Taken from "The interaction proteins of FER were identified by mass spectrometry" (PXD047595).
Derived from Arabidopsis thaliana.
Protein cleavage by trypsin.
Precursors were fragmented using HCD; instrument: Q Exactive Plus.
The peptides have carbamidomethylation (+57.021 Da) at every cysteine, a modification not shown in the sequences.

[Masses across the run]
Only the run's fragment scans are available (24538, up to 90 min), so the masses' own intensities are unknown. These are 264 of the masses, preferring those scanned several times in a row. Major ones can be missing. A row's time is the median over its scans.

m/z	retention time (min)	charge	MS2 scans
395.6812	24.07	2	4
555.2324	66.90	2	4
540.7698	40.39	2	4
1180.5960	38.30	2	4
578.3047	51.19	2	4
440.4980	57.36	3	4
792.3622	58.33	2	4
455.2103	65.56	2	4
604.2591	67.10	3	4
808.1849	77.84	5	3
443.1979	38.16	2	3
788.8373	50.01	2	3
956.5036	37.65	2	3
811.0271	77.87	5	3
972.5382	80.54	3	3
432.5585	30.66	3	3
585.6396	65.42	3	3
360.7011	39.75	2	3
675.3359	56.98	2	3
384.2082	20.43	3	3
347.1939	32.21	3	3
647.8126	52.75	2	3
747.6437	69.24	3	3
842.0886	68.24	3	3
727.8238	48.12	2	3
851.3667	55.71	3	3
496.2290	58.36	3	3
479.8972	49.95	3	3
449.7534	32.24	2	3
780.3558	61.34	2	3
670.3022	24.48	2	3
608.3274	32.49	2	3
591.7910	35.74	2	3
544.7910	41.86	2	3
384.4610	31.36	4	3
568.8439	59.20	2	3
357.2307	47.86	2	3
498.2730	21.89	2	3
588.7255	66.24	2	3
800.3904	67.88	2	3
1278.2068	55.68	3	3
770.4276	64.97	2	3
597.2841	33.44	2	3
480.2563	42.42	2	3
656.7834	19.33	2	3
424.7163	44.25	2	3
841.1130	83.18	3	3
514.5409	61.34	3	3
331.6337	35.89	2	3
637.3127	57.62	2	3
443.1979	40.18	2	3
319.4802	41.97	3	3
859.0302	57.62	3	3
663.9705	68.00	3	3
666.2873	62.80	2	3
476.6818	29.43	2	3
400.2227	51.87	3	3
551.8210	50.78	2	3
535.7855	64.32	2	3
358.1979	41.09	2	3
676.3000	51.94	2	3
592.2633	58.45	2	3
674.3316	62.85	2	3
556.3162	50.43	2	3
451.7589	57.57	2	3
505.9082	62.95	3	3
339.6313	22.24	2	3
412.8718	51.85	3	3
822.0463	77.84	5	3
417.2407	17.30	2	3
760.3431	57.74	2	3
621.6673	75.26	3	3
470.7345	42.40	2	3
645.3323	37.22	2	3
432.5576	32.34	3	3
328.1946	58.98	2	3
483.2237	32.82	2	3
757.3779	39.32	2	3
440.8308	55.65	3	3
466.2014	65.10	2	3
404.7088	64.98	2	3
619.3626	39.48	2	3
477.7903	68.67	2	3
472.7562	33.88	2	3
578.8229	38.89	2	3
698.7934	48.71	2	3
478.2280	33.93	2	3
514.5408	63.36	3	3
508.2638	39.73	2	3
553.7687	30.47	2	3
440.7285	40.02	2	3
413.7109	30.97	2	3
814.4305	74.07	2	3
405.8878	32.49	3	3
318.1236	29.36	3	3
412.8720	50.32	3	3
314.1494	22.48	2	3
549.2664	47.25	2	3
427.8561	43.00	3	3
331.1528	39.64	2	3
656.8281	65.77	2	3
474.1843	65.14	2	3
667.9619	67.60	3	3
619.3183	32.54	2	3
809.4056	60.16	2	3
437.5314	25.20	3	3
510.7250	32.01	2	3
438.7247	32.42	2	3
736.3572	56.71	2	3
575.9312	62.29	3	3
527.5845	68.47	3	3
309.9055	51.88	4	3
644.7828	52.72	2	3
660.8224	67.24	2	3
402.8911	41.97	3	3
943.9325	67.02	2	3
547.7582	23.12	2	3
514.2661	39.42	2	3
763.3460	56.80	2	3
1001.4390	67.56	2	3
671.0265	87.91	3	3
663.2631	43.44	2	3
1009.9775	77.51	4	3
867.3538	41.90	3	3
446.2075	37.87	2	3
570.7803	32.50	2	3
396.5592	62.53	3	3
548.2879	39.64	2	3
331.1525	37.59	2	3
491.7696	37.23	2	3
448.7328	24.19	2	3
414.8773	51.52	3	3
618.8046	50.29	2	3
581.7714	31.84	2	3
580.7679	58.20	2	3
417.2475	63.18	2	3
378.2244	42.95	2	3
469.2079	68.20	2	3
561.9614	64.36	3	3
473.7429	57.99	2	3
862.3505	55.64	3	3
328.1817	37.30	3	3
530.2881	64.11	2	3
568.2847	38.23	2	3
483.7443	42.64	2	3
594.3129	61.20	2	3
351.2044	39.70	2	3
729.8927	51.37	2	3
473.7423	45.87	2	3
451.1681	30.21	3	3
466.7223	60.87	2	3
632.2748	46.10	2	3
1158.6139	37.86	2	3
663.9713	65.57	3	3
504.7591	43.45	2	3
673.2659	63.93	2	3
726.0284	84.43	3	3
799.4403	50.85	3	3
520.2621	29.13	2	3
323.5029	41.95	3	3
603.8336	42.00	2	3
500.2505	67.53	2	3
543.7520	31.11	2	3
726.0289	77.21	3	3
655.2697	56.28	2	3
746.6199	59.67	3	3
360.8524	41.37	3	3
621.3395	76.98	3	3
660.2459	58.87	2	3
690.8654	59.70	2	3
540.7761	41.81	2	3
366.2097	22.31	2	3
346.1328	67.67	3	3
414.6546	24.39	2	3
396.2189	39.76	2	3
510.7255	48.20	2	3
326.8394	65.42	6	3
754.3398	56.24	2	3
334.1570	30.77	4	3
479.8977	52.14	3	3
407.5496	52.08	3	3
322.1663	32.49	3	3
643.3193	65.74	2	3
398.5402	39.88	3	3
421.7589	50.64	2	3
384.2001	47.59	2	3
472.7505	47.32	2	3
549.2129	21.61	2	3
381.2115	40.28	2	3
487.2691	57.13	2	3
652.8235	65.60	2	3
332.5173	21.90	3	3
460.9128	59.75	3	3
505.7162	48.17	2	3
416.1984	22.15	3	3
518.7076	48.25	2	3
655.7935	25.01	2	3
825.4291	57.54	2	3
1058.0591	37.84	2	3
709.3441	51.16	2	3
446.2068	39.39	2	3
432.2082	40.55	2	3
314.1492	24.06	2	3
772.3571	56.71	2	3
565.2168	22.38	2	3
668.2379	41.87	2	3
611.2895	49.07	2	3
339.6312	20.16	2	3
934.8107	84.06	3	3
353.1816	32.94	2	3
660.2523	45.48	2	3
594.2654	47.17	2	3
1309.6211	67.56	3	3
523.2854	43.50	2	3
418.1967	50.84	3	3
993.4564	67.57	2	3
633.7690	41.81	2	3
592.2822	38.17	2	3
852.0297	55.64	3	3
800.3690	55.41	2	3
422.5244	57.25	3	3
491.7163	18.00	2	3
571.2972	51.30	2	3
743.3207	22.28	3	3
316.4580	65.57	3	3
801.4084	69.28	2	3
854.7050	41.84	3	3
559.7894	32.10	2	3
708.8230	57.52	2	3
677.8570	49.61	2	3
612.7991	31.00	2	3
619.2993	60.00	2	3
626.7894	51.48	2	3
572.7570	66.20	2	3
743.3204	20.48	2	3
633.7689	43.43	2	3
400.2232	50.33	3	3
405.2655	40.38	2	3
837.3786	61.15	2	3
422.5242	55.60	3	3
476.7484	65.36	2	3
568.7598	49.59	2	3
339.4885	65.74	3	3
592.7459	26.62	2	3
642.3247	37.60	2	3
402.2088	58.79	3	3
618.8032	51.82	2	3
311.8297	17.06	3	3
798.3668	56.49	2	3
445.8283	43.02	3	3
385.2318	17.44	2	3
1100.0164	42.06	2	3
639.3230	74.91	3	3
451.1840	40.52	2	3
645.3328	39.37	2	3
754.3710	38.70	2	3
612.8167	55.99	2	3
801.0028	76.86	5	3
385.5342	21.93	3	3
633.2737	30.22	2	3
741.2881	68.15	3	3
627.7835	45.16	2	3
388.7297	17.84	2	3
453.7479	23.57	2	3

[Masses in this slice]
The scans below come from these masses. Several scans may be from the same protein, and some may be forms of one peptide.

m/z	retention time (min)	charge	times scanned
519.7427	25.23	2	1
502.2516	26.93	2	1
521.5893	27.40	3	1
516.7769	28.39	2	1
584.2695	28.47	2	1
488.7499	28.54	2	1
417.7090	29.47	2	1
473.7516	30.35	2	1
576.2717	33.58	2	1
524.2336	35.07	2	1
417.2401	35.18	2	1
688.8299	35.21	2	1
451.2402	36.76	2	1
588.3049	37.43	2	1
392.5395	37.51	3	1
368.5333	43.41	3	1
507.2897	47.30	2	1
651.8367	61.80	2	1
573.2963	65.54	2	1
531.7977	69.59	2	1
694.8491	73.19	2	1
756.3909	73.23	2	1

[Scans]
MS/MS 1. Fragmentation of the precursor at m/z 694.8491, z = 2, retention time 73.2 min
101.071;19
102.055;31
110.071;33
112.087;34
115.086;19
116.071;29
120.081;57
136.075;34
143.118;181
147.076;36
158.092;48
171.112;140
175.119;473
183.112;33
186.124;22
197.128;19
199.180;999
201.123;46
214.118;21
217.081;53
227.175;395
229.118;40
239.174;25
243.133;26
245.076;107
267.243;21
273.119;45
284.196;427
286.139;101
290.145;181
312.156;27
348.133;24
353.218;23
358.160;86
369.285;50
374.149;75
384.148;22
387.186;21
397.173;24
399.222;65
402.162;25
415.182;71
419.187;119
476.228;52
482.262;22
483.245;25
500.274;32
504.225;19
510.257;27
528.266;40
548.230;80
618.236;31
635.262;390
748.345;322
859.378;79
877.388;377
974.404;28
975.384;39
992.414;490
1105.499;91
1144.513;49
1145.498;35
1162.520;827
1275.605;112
Proposed peptide: ILGLDELSEEDR
Probability correct: 99%
Other contenders: nothing close
From: ATP synthase subunit beta, chloroplastic (atpB, P19366)
Peak labels: 102.055 Imm-E | 112.087 Imm-R-NH3 | 143.118 internal-LG-CO | 158.092 y1-NH3 | 171.112 internal-LG | 175.119 y1 | 183.112 internal-LS-H2O | 199.180 a2 | 201.123 internal-LS | 217.081 internal-SE | 227.175 b2 | 229.118 internal-LD | 243.133 internal-EL | 245.076 internal-DE | 273.119 y2-NH3 | 284.196 b3 | 286.139 internal-GLD | 290.145 y2 | 358.160 internal-LDE | 399.222 internal-LGLD | 402.162 y3-NH3 | 415.182 internal-GLDE | 419.187 y3 | 548.230 y4 | 618.236 y5-NH3 | 635.262 y5 | 748.345 y6 | 859.378 y7-H2O | 877.388 y7 | 974.404 y8-H2O | 975.384 y8-NH3 | 992.414 y8 | 1105.499 y9 | 1144.513 y10-H2O | 1145.498 y10-NH3 | 1162.520 y10 | 1275.605 y11

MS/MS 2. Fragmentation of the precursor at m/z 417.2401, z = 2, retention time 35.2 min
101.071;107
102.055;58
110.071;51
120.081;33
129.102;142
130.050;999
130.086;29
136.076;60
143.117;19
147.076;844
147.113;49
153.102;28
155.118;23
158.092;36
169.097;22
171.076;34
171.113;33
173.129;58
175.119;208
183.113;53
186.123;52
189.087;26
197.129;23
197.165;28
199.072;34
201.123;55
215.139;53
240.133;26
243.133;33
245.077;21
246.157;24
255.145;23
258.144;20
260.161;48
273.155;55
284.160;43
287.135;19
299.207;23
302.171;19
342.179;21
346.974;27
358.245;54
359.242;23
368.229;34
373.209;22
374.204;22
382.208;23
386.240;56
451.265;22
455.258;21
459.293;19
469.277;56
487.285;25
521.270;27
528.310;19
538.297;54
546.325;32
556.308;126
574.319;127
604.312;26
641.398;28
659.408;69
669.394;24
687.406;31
Proposed peptide: KGSITSIQ
Probability correct: 99%
Other contenders: nothing close
From: ATP synthase subunit beta, chloroplastic (atpB, P19366)
Peak labels: 101.071 Imm-Q | 130.050 y1-NH3 | 147.076 y1 | 169.097 b2-NH3 | 171.076 internal-TS-H2O | 173.129 internal-SI-CO | 183.113 internal-SI-H2O | 186.123 b2 | 189.087 internal-TS | 197.129 internal-IT-H2O | 201.123 internal-SI | 215.139 internal-IT | 240.133 internal-GSI-H2O | 243.133 y2-NH3 | 255.145 b3-H2O | 258.144 internal-GSI | 260.161 y2 | 273.155 b3 | 284.160 internal-SIT-H2O | 302.171 internal-SIT | 358.245 a4 | 368.229 b4-H2O | 386.240 b4 | 459.293 a5 | 469.277 b5-H2O | 487.285 b5 | 546.325 a6 | 556.308 b6-H2O | 574.319 b6 | 659.408 a7 | 669.394 b7-H2O | 687.406 b7

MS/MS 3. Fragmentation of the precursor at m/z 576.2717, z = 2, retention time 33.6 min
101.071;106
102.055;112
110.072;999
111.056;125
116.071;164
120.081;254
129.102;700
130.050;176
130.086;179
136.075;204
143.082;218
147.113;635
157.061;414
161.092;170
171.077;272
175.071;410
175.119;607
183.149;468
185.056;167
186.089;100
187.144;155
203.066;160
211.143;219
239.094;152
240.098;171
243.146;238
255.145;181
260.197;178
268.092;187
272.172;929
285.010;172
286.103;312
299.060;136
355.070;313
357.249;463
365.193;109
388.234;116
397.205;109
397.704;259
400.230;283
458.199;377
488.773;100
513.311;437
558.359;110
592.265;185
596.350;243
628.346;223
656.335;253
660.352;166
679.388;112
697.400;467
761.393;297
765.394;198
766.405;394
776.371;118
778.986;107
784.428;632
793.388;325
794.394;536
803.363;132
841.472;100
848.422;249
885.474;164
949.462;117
Proposed peptide: DSTSTM(+15.99)LQPR
Probability correct: 99%
Other contenders: nothing close
From: ATP synthase subunit beta, chloroplastic (atpB, P19366)
Peak labels: 101.071 Imm-Q | 175.071 a2 | 175.119 y1 | 185.056 b2-H2O | 203.066 b2 | 255.145 y2-NH3 | 272.172 y2 | 286.103 b3-H2O | 400.230 y3 | 513.311 y4 | 596.350 y5-CH4SO | 660.352 y5 | 697.400 y6-CH4SO | 761.393 y6 | 784.428 y7-CH4SO | 848.422 y7 | 885.474 y8-CH4SO | 949.462 y8

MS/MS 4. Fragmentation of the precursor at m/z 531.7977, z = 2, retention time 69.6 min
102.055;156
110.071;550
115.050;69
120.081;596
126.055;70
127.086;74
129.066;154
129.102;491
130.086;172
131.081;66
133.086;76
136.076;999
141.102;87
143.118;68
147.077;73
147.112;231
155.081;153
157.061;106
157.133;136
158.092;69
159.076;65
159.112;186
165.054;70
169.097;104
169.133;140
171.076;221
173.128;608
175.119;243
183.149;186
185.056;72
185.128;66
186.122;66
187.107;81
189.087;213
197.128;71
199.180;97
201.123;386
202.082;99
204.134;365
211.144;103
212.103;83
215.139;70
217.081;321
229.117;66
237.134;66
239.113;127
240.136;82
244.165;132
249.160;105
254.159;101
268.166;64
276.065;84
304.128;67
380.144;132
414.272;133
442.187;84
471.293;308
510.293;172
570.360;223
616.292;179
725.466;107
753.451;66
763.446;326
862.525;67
Proposed peptide: TDYLVGPIGK
Probability correct: 99%
Other contenders: nothing close
From: Glutathione S-transferase F9 (GSTF9, O80852)
Peak labels: 129.102 y1-H2O | 130.086 y1-NH3 | 136.076 Imm-Y | 147.112 y1 | 186.122 y2-H2O | 187.107 y2-NH3 | 189.087 a2 | 204.134 y2 | 217.081 b2 | 268.166 internal-GPI | 380.144 b3 | 414.272 y4 | 471.293 y5 | 570.360 y6

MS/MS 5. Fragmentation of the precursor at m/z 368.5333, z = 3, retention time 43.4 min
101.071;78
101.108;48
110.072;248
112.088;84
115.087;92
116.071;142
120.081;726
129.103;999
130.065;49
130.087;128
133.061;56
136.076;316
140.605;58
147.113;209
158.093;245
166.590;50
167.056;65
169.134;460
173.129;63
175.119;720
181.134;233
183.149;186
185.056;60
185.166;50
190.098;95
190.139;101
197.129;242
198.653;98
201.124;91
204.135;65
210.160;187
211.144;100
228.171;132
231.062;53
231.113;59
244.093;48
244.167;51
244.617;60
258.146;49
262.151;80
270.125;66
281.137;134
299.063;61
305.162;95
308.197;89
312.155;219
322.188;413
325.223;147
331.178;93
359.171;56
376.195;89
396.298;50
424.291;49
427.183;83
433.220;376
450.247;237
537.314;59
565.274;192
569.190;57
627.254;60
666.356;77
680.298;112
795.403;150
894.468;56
Proposed peptide: KVPVDDQFR
Probability correct: 99%
Other contenders: nothing close
From: EP1-like glycoprotein 3 (At1g78850, Q9ZVA4) (or a close relative)
Peak labels: 101.071 Imm-Q | 101.108 a1 | 112.088 Imm-R-NH3 | 120.081 Imm-F | 158.093 y1-NH3 | 175.119 y1 | 204.135 b4-NH3++ | 210.160 b2-H2O | 211.144 b2-NH3 | 228.171 b2 | 305.162 y2-NH3 | 308.197 b3-NH3 | 312.155 internal-PVD | 322.188 y2 | 325.223 b3 | 396.298 a4 | 424.291 b4 | 427.183 internal-PVDD | 433.220 y3-NH3 | 450.247 y3 | 565.274 y4 | 680.298 y5

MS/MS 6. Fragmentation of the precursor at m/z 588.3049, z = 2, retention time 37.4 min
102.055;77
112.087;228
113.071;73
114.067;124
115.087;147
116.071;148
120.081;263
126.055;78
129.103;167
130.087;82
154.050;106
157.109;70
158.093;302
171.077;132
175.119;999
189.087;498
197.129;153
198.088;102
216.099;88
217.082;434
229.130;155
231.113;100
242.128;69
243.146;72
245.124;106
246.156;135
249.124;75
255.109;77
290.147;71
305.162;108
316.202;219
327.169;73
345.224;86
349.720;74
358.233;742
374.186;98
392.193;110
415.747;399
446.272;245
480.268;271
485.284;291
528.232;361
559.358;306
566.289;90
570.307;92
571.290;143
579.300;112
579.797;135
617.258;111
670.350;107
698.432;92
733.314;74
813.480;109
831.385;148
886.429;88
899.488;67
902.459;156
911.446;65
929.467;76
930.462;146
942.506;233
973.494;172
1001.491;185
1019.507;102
Proposed peptide: SEEDRLTVAR
Probability correct: 99%
Other contenders: nothing close
From: ATP synthase subunit beta, chloroplastic (atpB, P19366)
Peak labels: 102.055 Imm-E | 112.087 Imm-R-NH3 | 157.109 y1-H2O | 158.093 y1-NH3 | 175.119 y1 | 189.087 a2 | 217.082 b2 | 229.130 y2-NH3 | 246.156 y2 | 345.224 y3 | 349.720 y6-NH3++ | 358.233 y6++ | 415.747 y7++ | 446.272 y4 | 480.268 y8++ | 559.358 y5 | 579.300 precursor-H2O++ | 579.797 precursor-NH3++ | 617.258 b5 | 698.432 y6-NH3 | 831.385 b7 | 902.459 a8 | 930.462 b8 | 942.506 y8-NH3 | 973.494 a9 | 1001.491 b9

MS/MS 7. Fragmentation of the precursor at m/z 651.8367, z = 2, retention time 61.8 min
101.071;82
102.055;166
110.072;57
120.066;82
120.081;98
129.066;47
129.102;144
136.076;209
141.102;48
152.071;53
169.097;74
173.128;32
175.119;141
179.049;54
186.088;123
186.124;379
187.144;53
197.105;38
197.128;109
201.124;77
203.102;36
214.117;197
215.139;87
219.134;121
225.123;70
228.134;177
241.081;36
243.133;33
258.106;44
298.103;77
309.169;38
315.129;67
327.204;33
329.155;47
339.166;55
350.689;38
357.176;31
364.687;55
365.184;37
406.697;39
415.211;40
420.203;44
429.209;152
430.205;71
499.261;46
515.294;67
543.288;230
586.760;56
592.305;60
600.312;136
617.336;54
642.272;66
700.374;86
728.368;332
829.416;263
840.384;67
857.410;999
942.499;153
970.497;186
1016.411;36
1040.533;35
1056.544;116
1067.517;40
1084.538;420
Proposed peptide: GRDTLGQEINVT
Probability correct: 99%
Other contenders: nothing close
From: ATP synthase subunit beta, chloroplastic (atpB, P19366)
Peak labels: 101.071 Imm-Q | 102.055 y1-H2O | 120.066 y1 | 186.088 internal-GQ | 186.124 internal-NV-CO | 187.144 internal-TL-CO | 197.105 b2-NH3 | 197.128 internal-TL-H2O | 201.124 y2-H2O | 214.117 internal-NV | 215.139 internal-TL | 219.134 y2 | 225.123 internal-EI-H2O | 228.134 internal-IN | 243.133 internal-EI | 258.106 internal-QE | 315.129 internal-GQE | 327.204 internal-INV | 329.155 b3 | 339.166 internal-EIN-H2O | 357.176 internal-EIN | 364.687 b7++ | 420.203 b8-H2O++ | 429.209 b8++ | 430.205 b4 | 515.294 a5 | 543.288 b5 | 592.305 b11++ | 600.312 b6 | 700.374 a7 | 728.368 b7 | 829.416 a8 | 840.384 b8-NH3 | 857.410 b8 | 942.499 a9 | 970.497 b9 | 1056.544 a10 | 1067.517 b10-NH3 | 1084.538 b10

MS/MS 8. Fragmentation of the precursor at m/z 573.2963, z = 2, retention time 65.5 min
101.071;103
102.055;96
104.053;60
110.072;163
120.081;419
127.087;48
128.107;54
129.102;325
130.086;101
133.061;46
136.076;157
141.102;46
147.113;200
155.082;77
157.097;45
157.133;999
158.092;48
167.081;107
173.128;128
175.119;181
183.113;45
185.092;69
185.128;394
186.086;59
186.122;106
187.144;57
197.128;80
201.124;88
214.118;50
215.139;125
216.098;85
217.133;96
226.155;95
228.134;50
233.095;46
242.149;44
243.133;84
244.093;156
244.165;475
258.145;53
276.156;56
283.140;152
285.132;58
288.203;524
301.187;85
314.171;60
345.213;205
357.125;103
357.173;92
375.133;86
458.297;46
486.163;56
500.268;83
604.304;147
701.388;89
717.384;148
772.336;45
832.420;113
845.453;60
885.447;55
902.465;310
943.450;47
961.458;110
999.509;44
Proposed peptide: ALEMNELTPK
Probability correct: 99%
Other contenders: nothing close
From: Histone deacetylase 14, chloroplastic (HDA14, Q941D6)
Peak labels: 102.055 Imm-E | 104.053 Imm-M | 129.102 y1-H2O | 130.086 y1-NH3 | 147.113 y1 | 157.133 a2 | 185.128 b2 | 226.155 y2-H2O | 244.165 y2 | 314.171 b3 | 345.213 y3 | 357.125 internal-EMN-H2O | 357.173 internal-NEL | 375.133 internal-EMN | 458.297 y4 | 701.388 y6 | 832.420 y7 | 943.450 y8-H2O | 961.458 y8

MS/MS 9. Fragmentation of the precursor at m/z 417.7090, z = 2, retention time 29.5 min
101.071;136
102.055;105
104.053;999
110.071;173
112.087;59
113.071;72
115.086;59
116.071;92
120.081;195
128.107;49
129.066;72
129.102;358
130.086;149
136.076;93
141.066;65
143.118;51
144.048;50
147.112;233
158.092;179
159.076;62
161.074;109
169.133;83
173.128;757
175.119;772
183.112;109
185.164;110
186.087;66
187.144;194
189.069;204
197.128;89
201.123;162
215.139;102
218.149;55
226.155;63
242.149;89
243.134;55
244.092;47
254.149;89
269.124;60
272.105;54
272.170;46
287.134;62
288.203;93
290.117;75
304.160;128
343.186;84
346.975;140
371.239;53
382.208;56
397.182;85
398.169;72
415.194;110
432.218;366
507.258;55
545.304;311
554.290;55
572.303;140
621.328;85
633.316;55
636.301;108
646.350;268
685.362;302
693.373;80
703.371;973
Proposed peptide: MGTLQER
Probability correct: 99%
Other contenders: nothing close
From: ATP synthase subunit beta, chloroplastic (atpB, P19366)
Peak labels: 101.071 Imm-Q | 102.055 Imm-E | 104.053 Imm-M | 112.087 Imm-R-NH3 | 141.066 internal-GT-H2O | 158.092 y1-NH3 | 159.076 internal-GT | 161.074 a2 | 175.119 y1 | 187.144 internal-TL-CO | 189.069 b2 | 197.128 internal-TL-H2O | 215.139 internal-TL | 242.149 internal-LQ | 272.105 b3-H2O | 287.134 y2-NH3 | 290.117 b3 | 304.160 y2 | 343.186 y6-H2O++ | 415.194 y3-NH3 | 432.218 y3 | 545.304 y4 | 646.350 y5 | 685.362 y6-H2O | 703.371 y6

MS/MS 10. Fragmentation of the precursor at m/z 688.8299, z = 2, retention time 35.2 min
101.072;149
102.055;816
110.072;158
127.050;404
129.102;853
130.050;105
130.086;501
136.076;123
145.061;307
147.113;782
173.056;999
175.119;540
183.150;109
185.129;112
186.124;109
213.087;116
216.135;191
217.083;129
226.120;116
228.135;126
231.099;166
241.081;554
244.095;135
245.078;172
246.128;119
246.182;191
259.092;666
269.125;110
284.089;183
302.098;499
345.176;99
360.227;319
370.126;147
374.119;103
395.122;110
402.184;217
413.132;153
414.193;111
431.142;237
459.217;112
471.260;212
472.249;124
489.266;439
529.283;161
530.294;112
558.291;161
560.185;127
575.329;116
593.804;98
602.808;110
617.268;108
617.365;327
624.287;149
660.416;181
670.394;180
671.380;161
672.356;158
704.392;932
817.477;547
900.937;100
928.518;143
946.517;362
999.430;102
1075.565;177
Proposed peptide: GDEEELSKENVK
Probability correct: 99%
Other contenders: nothing close
From: Oxygen-evolving enhancer protein 1-2, chloroplastic (PSBO2, Q9S841)
Peak labels: 102.055 Imm-E | 129.102 y1-H2O | 130.086 y1-NH3 | 145.061 a2 | 147.113 y1 | 173.056 b2 | 216.135 internal-SK | 217.083 internal-DE-CO | 231.099 internal-EE-CO | 241.081 internal-EE-H2O | 244.095 internal-EN | 245.078 internal-DE | 246.182 y2 | 259.092 internal-EE | 284.089 b3-H2O | 302.098 b3 | 345.176 internal-SKE | 360.227 y3 | 374.119 internal-DEE | 413.132 b4-H2O | 431.142 b4 | 459.217 internal-SKEN | 471.260 y4-H2O | 472.249 y4-NH3 | 489.266 y4 | 529.283 y9-H2O++ | 560.185 b5 | 593.804 y10-H2O++ | 602.808 y10++ | 617.365 y5 | 704.392 y6 | 817.477 y7 | 928.518 y8-H2O | 946.517 y8 | 999.430 b9-H2O | 1075.565 y9

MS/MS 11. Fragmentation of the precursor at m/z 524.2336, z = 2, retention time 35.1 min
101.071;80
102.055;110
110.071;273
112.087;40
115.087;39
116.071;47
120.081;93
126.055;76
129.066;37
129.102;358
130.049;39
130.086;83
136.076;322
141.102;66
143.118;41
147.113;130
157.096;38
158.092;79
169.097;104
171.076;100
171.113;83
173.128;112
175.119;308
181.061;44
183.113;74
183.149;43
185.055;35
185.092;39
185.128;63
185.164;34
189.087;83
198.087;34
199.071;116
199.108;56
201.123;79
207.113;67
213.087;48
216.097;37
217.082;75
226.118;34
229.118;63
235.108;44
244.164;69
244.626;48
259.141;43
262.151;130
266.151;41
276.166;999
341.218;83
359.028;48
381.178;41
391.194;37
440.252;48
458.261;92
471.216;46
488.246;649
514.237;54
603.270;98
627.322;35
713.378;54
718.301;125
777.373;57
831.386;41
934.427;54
Proposed peptide: ESLDDPDTR
Probability correct: 99%
Other contenders: nothing close
From: Citrate synthase 2, peroxisomal (CSY2, Q9LXS6)
Peak labels: 102.055 a1 | 112.087 Imm-R-NH3 | 158.092 y1-NH3 | 173.128 internal-SL-CO | 175.119 y1 | 183.113 internal-SL-H2O | 185.092 internal-DP-CO | 189.087 a2 | 199.071 b2-H2O | 201.123 internal-SL | 213.087 internal-DP | 217.082 b2 | 229.118 internal-LD | 244.626 y4++ | 259.141 y2-NH3 | 276.166 y2 | 391.194 y3 | 471.216 y4-NH3 | 488.246 y4 | 603.270 y5 | 718.301 y6 | 831.386 y7

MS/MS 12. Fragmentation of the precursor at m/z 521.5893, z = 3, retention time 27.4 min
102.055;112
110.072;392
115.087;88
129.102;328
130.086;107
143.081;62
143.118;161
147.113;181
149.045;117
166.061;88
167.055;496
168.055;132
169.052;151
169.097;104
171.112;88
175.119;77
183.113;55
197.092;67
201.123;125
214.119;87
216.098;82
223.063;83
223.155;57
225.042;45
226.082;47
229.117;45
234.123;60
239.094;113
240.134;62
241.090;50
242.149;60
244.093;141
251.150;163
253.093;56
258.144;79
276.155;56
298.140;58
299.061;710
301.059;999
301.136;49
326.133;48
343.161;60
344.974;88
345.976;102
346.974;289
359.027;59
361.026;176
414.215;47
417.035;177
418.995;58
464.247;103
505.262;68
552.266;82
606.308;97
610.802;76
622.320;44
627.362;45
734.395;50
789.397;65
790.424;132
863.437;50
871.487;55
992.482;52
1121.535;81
Proposed peptide: VNEVEEEKTTQEK
Probability correct: 99%
Other contenders: nothing close
From: SLH domain-containing protein (Q9LI75)
Peak labels: 102.055 Imm-E | 129.102 y1-H2O | 130.086 y1-NH3 | 147.113 y1 | 197.092 b2-NH3 | 214.119 b2 | 258.144 y2-H2O | 276.155 y2 | 326.133 b3-NH3 | 343.161 b3 | 505.262 y4 | 552.266 y9-H2O++ | 606.308 y5 | 610.802 y10++ | 734.395 y6 | 863.437 y7 | 992.482 y8 | 1121.535 y9

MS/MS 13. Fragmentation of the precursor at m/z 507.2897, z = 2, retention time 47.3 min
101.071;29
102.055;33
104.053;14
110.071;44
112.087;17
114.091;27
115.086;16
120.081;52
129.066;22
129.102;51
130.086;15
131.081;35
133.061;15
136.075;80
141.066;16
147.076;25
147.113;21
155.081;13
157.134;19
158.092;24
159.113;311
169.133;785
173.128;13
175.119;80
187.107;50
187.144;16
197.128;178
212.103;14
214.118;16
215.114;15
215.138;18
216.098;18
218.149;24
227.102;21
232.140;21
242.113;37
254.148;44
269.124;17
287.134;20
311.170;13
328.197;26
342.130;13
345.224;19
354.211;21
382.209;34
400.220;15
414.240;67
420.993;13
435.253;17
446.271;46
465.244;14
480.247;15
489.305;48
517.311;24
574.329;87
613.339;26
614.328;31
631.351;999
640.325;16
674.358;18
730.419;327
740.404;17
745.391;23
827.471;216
Proposed peptide: SVPVGGATLGR
Probability correct: 99%
Other contenders: nothing close
From: ATP synthase subunit beta, chloroplastic (atpB, P19366)
Peak labels: 101.071 internal-GA-CO | 112.087 Imm-R-NH3 | 129.066 internal-GA | 158.092 y1-NH3 | 159.113 a2 | 169.133 internal-VP-CO | 175.119 y1 | 187.107 b2 | 187.144 internal-TL-CO | 197.128 internal-VP | 214.118 internal-VGG | 215.114 y2-NH3 | 215.138 internal-TL | 232.140 y2 | 254.148 internal-PVG | 287.134 internal-GGAT | 311.170 internal-PVGG | 328.197 y3-NH3 | 345.224 y3 | 382.209 internal-PVGGA | 414.240 y9++ | 446.271 y4 | 517.311 y5 | 574.329 y6 | 613.339 y7-H2O | 614.328 y7-NH3 | 631.351 y7 | 730.419 y8 | 827.471 y9

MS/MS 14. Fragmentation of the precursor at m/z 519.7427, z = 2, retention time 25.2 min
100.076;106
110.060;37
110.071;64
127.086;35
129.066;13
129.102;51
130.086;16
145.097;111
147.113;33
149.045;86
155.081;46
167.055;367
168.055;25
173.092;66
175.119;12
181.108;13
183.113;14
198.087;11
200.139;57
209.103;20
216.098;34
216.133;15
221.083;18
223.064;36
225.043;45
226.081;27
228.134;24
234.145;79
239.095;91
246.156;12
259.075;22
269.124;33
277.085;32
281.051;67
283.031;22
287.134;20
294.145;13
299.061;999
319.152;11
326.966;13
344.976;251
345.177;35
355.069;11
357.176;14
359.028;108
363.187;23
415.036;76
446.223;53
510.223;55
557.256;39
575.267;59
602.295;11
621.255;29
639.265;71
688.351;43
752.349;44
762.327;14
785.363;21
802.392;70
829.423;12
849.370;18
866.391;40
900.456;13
Proposed peptide: ATNLEM(+15.99)ESK
Probability correct: 99%
Other contenders: nothing close
From: ATP synthase subunit beta, chloroplastic (atpB, P19366)
Peak labels: 129.102 y1-H2O | 130.086 y1-NH3 | 145.097 a2 | 147.113 y1 | 155.081 b2-H2O | 173.092 b2 | 216.133 y2-H2O | 234.145 y2 | 269.124 b3-H2O | 287.134 b3 | 345.177 y3-H2O | 363.187 y3 | 446.223 y4-CH4SO | 510.223 y4 | 575.267 y5-CH4SO | 621.255 y5-H2O | 639.265 y5 | 688.351 y6-CH4SO | 752.349 y6 | 802.392 y7-CH4SO | 849.370 y7-NH3 | 866.391 y7

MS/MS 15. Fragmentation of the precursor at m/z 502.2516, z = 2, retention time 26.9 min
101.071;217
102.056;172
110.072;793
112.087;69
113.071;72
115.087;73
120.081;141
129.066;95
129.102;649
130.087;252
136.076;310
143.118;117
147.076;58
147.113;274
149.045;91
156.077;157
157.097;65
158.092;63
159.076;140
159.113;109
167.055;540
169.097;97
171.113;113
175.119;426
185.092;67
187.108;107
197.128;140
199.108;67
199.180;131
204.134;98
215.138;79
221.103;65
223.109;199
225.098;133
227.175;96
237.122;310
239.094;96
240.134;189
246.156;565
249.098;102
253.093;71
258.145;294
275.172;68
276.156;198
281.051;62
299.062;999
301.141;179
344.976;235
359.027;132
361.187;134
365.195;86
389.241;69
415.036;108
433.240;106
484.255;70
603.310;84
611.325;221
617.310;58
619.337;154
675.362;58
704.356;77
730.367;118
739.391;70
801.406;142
Proposed peptide: TYQHIDAR
Probability correct: 95%
Other contenders: nothing close
From: Thiosulfate/3-mercaptopyruvate sulfurtransferase 1, mitochondrial (STR1, O64530) (or a close relative)
Peak labels: 101.071 Imm-Q | 110.072 Imm-H | 112.087 Imm-R-NH3 | 136.076 Imm-Y | 158.092 y1-NH3 | 175.119 y1 | 237.122 a2 | 246.156 y2 | 361.187 y3 | 611.325 y5 | 739.391 y6

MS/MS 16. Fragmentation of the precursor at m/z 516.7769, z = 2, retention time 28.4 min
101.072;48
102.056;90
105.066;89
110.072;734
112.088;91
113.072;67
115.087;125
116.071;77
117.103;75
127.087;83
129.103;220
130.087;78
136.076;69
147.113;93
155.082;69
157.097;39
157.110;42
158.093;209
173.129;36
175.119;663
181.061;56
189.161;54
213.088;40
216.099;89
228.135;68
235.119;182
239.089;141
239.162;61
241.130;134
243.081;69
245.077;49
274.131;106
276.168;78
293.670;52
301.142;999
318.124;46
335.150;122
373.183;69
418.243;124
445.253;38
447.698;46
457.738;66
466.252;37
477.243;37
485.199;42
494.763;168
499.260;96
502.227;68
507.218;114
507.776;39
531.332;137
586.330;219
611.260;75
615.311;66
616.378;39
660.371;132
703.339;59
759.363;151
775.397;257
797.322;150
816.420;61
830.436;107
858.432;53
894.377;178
Proposed peptide: TRDEISGVR
Probability correct: 99%
Other contenders: nothing close
From: Pyruvate dehydrogenase E1 component subunit alpha-1, mitochondrial (E1 ALPHA, P52901) (or a close relative)
Peak labels: 102.056 Imm-E | 112.088 Imm-R-NH3 | 157.110 y1-H2O | 158.093 y1-NH3 | 175.119 y1 | 241.130 b2-NH3 | 373.183 b3 | 418.243 y4 | 457.738 y8-NH3++ | 466.252 y8++ | 485.199 b4-NH3 | 502.227 b4 | 507.776 precursor-H2O++ | 615.311 b5 | 660.371 y6 | 759.363 b7 | 775.397 y7 | 830.436 a8 | 858.432 b8

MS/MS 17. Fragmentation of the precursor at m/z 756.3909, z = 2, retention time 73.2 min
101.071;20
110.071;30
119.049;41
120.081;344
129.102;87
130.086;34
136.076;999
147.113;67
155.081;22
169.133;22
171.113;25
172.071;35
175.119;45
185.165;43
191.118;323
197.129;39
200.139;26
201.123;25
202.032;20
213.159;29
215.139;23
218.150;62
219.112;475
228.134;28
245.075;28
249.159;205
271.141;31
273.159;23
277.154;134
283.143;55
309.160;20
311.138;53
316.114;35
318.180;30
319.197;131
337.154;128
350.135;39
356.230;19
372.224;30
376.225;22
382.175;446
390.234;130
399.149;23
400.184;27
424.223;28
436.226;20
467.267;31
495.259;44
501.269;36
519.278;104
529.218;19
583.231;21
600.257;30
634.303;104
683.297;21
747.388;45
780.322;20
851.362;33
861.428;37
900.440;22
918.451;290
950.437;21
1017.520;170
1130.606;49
Proposed peptide: AFYLVGNIDEATAK
Probability correct: 99%
Other contenders: nothing close
From: ATP synthase subunit beta, chloroplastic (atpB, P19366)
Peak labels: 120.081 Imm-F | 129.102 y1-H2O | 130.086 y1-NH3 | 136.076 Imm-Y | 147.113 y1 | 172.071 internal-GN | 185.165 internal-LV-CO | 191.118 a2 | 200.139 y2-H2O | 201.123 y2-NH3 | 213.159 internal-LV | 218.150 y2 | 219.112 b2 | 228.134 internal-NI | 245.075 internal-DE | 249.159 internal-YL-CO | 271.141 internal-VGN | 277.154 internal-YL | 283.143 internal-FY-CO | 311.138 internal-FY | 316.114 internal-DEA | 319.197 y3 | 372.224 y4-H2O | 376.225 internal-YLV | 382.175 b3 | 390.234 y4 | 400.184 internal-GNID | 424.223 internal-FYL | 467.267 a4 | 495.259 b4 | 501.269 y5-H2O | 519.278 y5 | 634.303 y6 | 747.388 y7 | 861.428 y8 | 900.440 y9-H2O | 918.451 y9 | 1017.520 y10 | 1130.606 y11

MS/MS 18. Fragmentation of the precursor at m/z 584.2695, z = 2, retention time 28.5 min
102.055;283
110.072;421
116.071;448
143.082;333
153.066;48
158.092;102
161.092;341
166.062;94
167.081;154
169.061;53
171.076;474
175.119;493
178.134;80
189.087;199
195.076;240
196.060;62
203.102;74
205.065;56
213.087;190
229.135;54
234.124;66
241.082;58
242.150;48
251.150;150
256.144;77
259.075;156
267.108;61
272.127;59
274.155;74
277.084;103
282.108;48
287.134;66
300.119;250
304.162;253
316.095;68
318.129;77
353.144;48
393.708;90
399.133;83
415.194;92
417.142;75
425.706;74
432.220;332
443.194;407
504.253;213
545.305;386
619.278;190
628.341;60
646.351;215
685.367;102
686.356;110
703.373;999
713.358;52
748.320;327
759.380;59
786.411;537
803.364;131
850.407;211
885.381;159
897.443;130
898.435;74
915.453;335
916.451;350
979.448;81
Compared with scan 9, this peptide measures about 333.12 Da heavier. Recurring here: scan 9's y1, y2, y3, y4, y5 and y6.
Proposed peptide: STEM(+15.99)GTLQER
Probability correct: 99%
Other contenders: nothing close
From: ATP synthase subunit beta, chloroplastic (atpB, P19366)
Peak labels: 102.055 Imm-E | 158.092 y1-NH3 | 161.092 a2 | 171.076 b2-H2O | 175.119 y1 | 189.087 b2 | 205.065 internal-M(+15.99)G | 242.150 internal-LQ | 259.075 internal-EM(+15.99)-H2O | 277.084 internal-EM(+15.99) | 287.134 y2-NH3 | 300.119 b3-H2O | 304.162 y2 | 318.129 b3 | 393.708 y7-CH4SO++ | 415.194 y3-NH3 | 425.706 y7++ | 432.220 y3 | 545.305 y4 | 628.341 y5-H2O | 646.351 y5 | 685.367 y6-H2O | 703.373 y6 | 786.411 y7-CH4SO | 850.407 y7 | 915.453 y8-CH4SO | 916.451 y8-CH4SO M+1 | 979.448 y8

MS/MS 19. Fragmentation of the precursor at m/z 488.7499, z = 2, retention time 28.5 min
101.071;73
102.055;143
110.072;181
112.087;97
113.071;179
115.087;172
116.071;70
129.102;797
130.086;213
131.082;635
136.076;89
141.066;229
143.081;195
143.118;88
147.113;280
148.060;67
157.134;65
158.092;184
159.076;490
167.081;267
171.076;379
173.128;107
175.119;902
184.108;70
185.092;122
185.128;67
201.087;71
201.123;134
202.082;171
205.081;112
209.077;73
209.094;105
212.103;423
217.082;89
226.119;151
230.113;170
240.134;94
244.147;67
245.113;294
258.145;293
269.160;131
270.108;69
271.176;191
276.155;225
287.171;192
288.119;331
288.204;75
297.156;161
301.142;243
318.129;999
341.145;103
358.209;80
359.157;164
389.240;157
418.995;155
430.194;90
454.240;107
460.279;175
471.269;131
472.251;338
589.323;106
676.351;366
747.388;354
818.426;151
Proposed peptide: ASAASEAIEK
Probability correct: 99%
Other contenders: nothing close
From: Thiosulfate/3-mercaptopyruvate sulfurtransferase 1, mitochondrial (STR1, O64530)
Peak labels: 102.055 Imm-E | 129.102 y1-H2O | 130.086 y1-NH3 | 131.082 a2 | 141.066 b2-H2O | 147.113 y1 | 159.076 b2 | 212.103 b3-H2O | 230.113 b3 | 258.145 y2-H2O | 270.108 internal-ASE-H2O | 276.155 y2 | 288.119 internal-ASE | 359.157 internal-AASE | 389.240 y3 | 460.279 y4 | 589.323 y5 | 676.351 y6 | 747.388 y7 | 818.426 y8

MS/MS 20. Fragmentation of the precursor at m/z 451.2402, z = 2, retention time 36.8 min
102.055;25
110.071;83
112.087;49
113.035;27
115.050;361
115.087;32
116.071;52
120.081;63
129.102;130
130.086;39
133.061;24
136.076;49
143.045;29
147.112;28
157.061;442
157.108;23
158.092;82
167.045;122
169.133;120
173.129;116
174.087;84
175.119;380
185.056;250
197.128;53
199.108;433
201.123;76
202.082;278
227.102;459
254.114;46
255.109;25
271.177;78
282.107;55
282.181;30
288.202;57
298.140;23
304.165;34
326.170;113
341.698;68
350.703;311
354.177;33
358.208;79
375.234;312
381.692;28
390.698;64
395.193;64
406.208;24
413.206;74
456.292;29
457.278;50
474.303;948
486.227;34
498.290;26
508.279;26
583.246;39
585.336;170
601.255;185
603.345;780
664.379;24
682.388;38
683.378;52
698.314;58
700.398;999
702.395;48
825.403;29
Proposed peptide: SNPEVSIR
Probability correct: 99%
Other contenders: nothing close
From: ATP synthase subunit beta, chloroplastic (atpB, P19366)
Peak labels: 102.055 Imm-E | 112.087 Imm-R-NH3 | 157.108 y1-H2O | 158.092 y1-NH3 | 173.129 internal-SI-CO | 174.087 a2 | 175.119 y1 | 185.056 b2-NH3 | 199.108 internal-PE-CO | 201.123 internal-SI | 202.082 b2 | 227.102 internal-PE | 271.177 y2-NH3 | 282.107 b3-NH3 | 288.202 y2 | 326.170 internal-PEV | 341.698 y6-H2O++ | 350.703 y6++ | 358.208 y3-NH3 | 375.234 y3 | 413.206 internal-PEVS | 456.292 y4-H2O | 457.278 y4-NH3 | 474.303 y4 | 585.336 y5-H2O | 603.345 y5 | 682.388 y6-H2O | 683.378 y6-NH3 | 700.398 y6

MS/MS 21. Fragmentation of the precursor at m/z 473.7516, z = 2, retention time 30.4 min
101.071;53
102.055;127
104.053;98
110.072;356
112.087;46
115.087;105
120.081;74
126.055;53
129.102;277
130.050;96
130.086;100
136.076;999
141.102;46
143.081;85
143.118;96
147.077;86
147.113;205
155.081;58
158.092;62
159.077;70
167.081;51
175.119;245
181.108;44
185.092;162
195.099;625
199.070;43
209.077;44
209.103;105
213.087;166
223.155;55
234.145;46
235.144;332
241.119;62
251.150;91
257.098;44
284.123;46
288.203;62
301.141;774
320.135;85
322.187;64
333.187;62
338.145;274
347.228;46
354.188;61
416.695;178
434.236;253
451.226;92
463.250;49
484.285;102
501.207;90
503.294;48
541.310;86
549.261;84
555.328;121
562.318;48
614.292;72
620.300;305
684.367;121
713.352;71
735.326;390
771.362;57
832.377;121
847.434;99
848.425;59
Proposed peptide: VYEAHLSK
Probability correct: 95%
Other contenders: nothing close
From: Glutathione S-transferase F9 (GSTF9, O80852)
Peak labels: 102.055 Imm-E | 110.072 Imm-H | 129.102 y1-H2O | 130.086 y1-NH3 | 136.076 Imm-Y | 147.113 y1 | 234.145 y2 | 235.144 a2 | 320.135 internal-EAH-H2O | 322.187 internal-AHL | 338.145 internal-EAH | 347.228 y3 | 484.285 y4 | 501.207 internal-YEAH | 555.328 y5 | 684.367 y6 | 713.352 b6 | 847.434 y7

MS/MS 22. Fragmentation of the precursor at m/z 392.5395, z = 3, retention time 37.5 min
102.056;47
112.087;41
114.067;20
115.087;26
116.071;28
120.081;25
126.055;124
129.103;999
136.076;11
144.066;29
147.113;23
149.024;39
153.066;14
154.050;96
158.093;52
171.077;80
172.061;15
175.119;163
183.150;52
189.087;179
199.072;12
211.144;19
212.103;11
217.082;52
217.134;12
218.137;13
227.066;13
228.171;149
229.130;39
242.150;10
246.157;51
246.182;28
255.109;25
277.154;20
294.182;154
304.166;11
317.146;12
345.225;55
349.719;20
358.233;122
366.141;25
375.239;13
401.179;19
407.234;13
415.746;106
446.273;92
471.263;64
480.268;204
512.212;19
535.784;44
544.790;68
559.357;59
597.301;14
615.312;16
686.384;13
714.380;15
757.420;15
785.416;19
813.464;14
The same neutral mass as scan 6, in a different charge state and at about the same time. Recurring here: scan 6's y1, y2, y3, y4, y5, y6++, y7++ and y8++.
Proposed peptide: SEEDRLTVAR
Probability correct: 99%
Other contenders: nothing close
From: ATP synthase subunit beta, chloroplastic (atpB, P19366)
Peak labels: 102.056 Imm-E | 112.087 Imm-R-NH3 | 158.093 y1-NH3 | 175.119 y1 | 189.087 a2 | 199.072 b2-H2O | 217.082 b2 | 229.130 y2-NH3 | 246.157 y2 | 345.225 y3 | 349.719 y6-NH3++ | 358.233 y6++ | 401.179 internal-EDR | 407.234 y7-NH3++ | 415.746 y7++ | 446.273 y4 | 471.263 y8-H2O++ | 480.268 y8++ | 535.784 y9-H2O++ | 544.790 y9++ | 559.357 y5 | 813.464 y7-NH3

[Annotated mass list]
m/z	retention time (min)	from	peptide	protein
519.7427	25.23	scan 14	ATNLEM(+15.99)ESK	atpB
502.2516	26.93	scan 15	TYQHIDAR	STR1 (or a close relative)
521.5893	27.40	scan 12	VNEVEEEKTTQEK	SLH domain-containing protein (Q9LI75)
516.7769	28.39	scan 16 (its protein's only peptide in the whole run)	TRDEISGVR	E1 ALPHA (or a close relative) (rests on one peptide)
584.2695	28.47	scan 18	STEM(+15.99)GTLQER	atpB
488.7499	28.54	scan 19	ASAASEAIEK	STR1
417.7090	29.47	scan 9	MGTLQER	atpB
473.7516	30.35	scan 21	VYEAHLSK	GSTF9
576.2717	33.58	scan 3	DSTSTM(+15.99)LQPR	atpB
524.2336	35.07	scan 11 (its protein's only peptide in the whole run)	ESLDDPDTR	CSY2 (rests on one peptide)
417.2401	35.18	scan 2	KGSITSIQ	atpB
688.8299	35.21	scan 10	GDEEELSKENVK	PSBO2
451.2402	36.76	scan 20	SNPEVSIR	atpB
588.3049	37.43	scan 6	SEEDRLTVAR	atpB
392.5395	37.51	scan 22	SEEDRLTVAR	atpB
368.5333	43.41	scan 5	KVPVDDQFR	At1g78850 (or a close relative)
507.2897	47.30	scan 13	SVPVGGATLGR	atpB
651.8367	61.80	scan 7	GRDTLGQEINVT	atpB
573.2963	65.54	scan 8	ALEMNELTPK	HDA14
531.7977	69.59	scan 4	TDYLVGPIGK	GSTF9
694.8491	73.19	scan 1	ILGLDELSEEDR	atpB
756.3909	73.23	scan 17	AFYLVGNIDEATAK	atpB

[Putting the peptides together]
- Scans 1, 2, 3, 6, 7, 9, 13, 14, 17, 18, 20 and 22: 11 peptides of ATP synthase subunit beta, chloroplastic (atpB, P19366). These scans cover residues 8-15, 51-62, 99-109, 303-312, 318-325, 369-378, 407-423 and 473-495 of its 498 residues.
- Scans 4 and 21: 2 peptides of Glutathione S-transferase F9 (GSTF9, O80852). These scans cover residues 145-152 and 172-181 of its 215 residues.
- Scans 15 and 19: 2 peptides of Thiosulfate/3-mercaptopyruvate sulfurtransferase 1, mitochondrial (STR1, O64530). These scans cover residues 218-227 and 262-269 of its 379 residues. 1 of the peptides could also come from a close relative.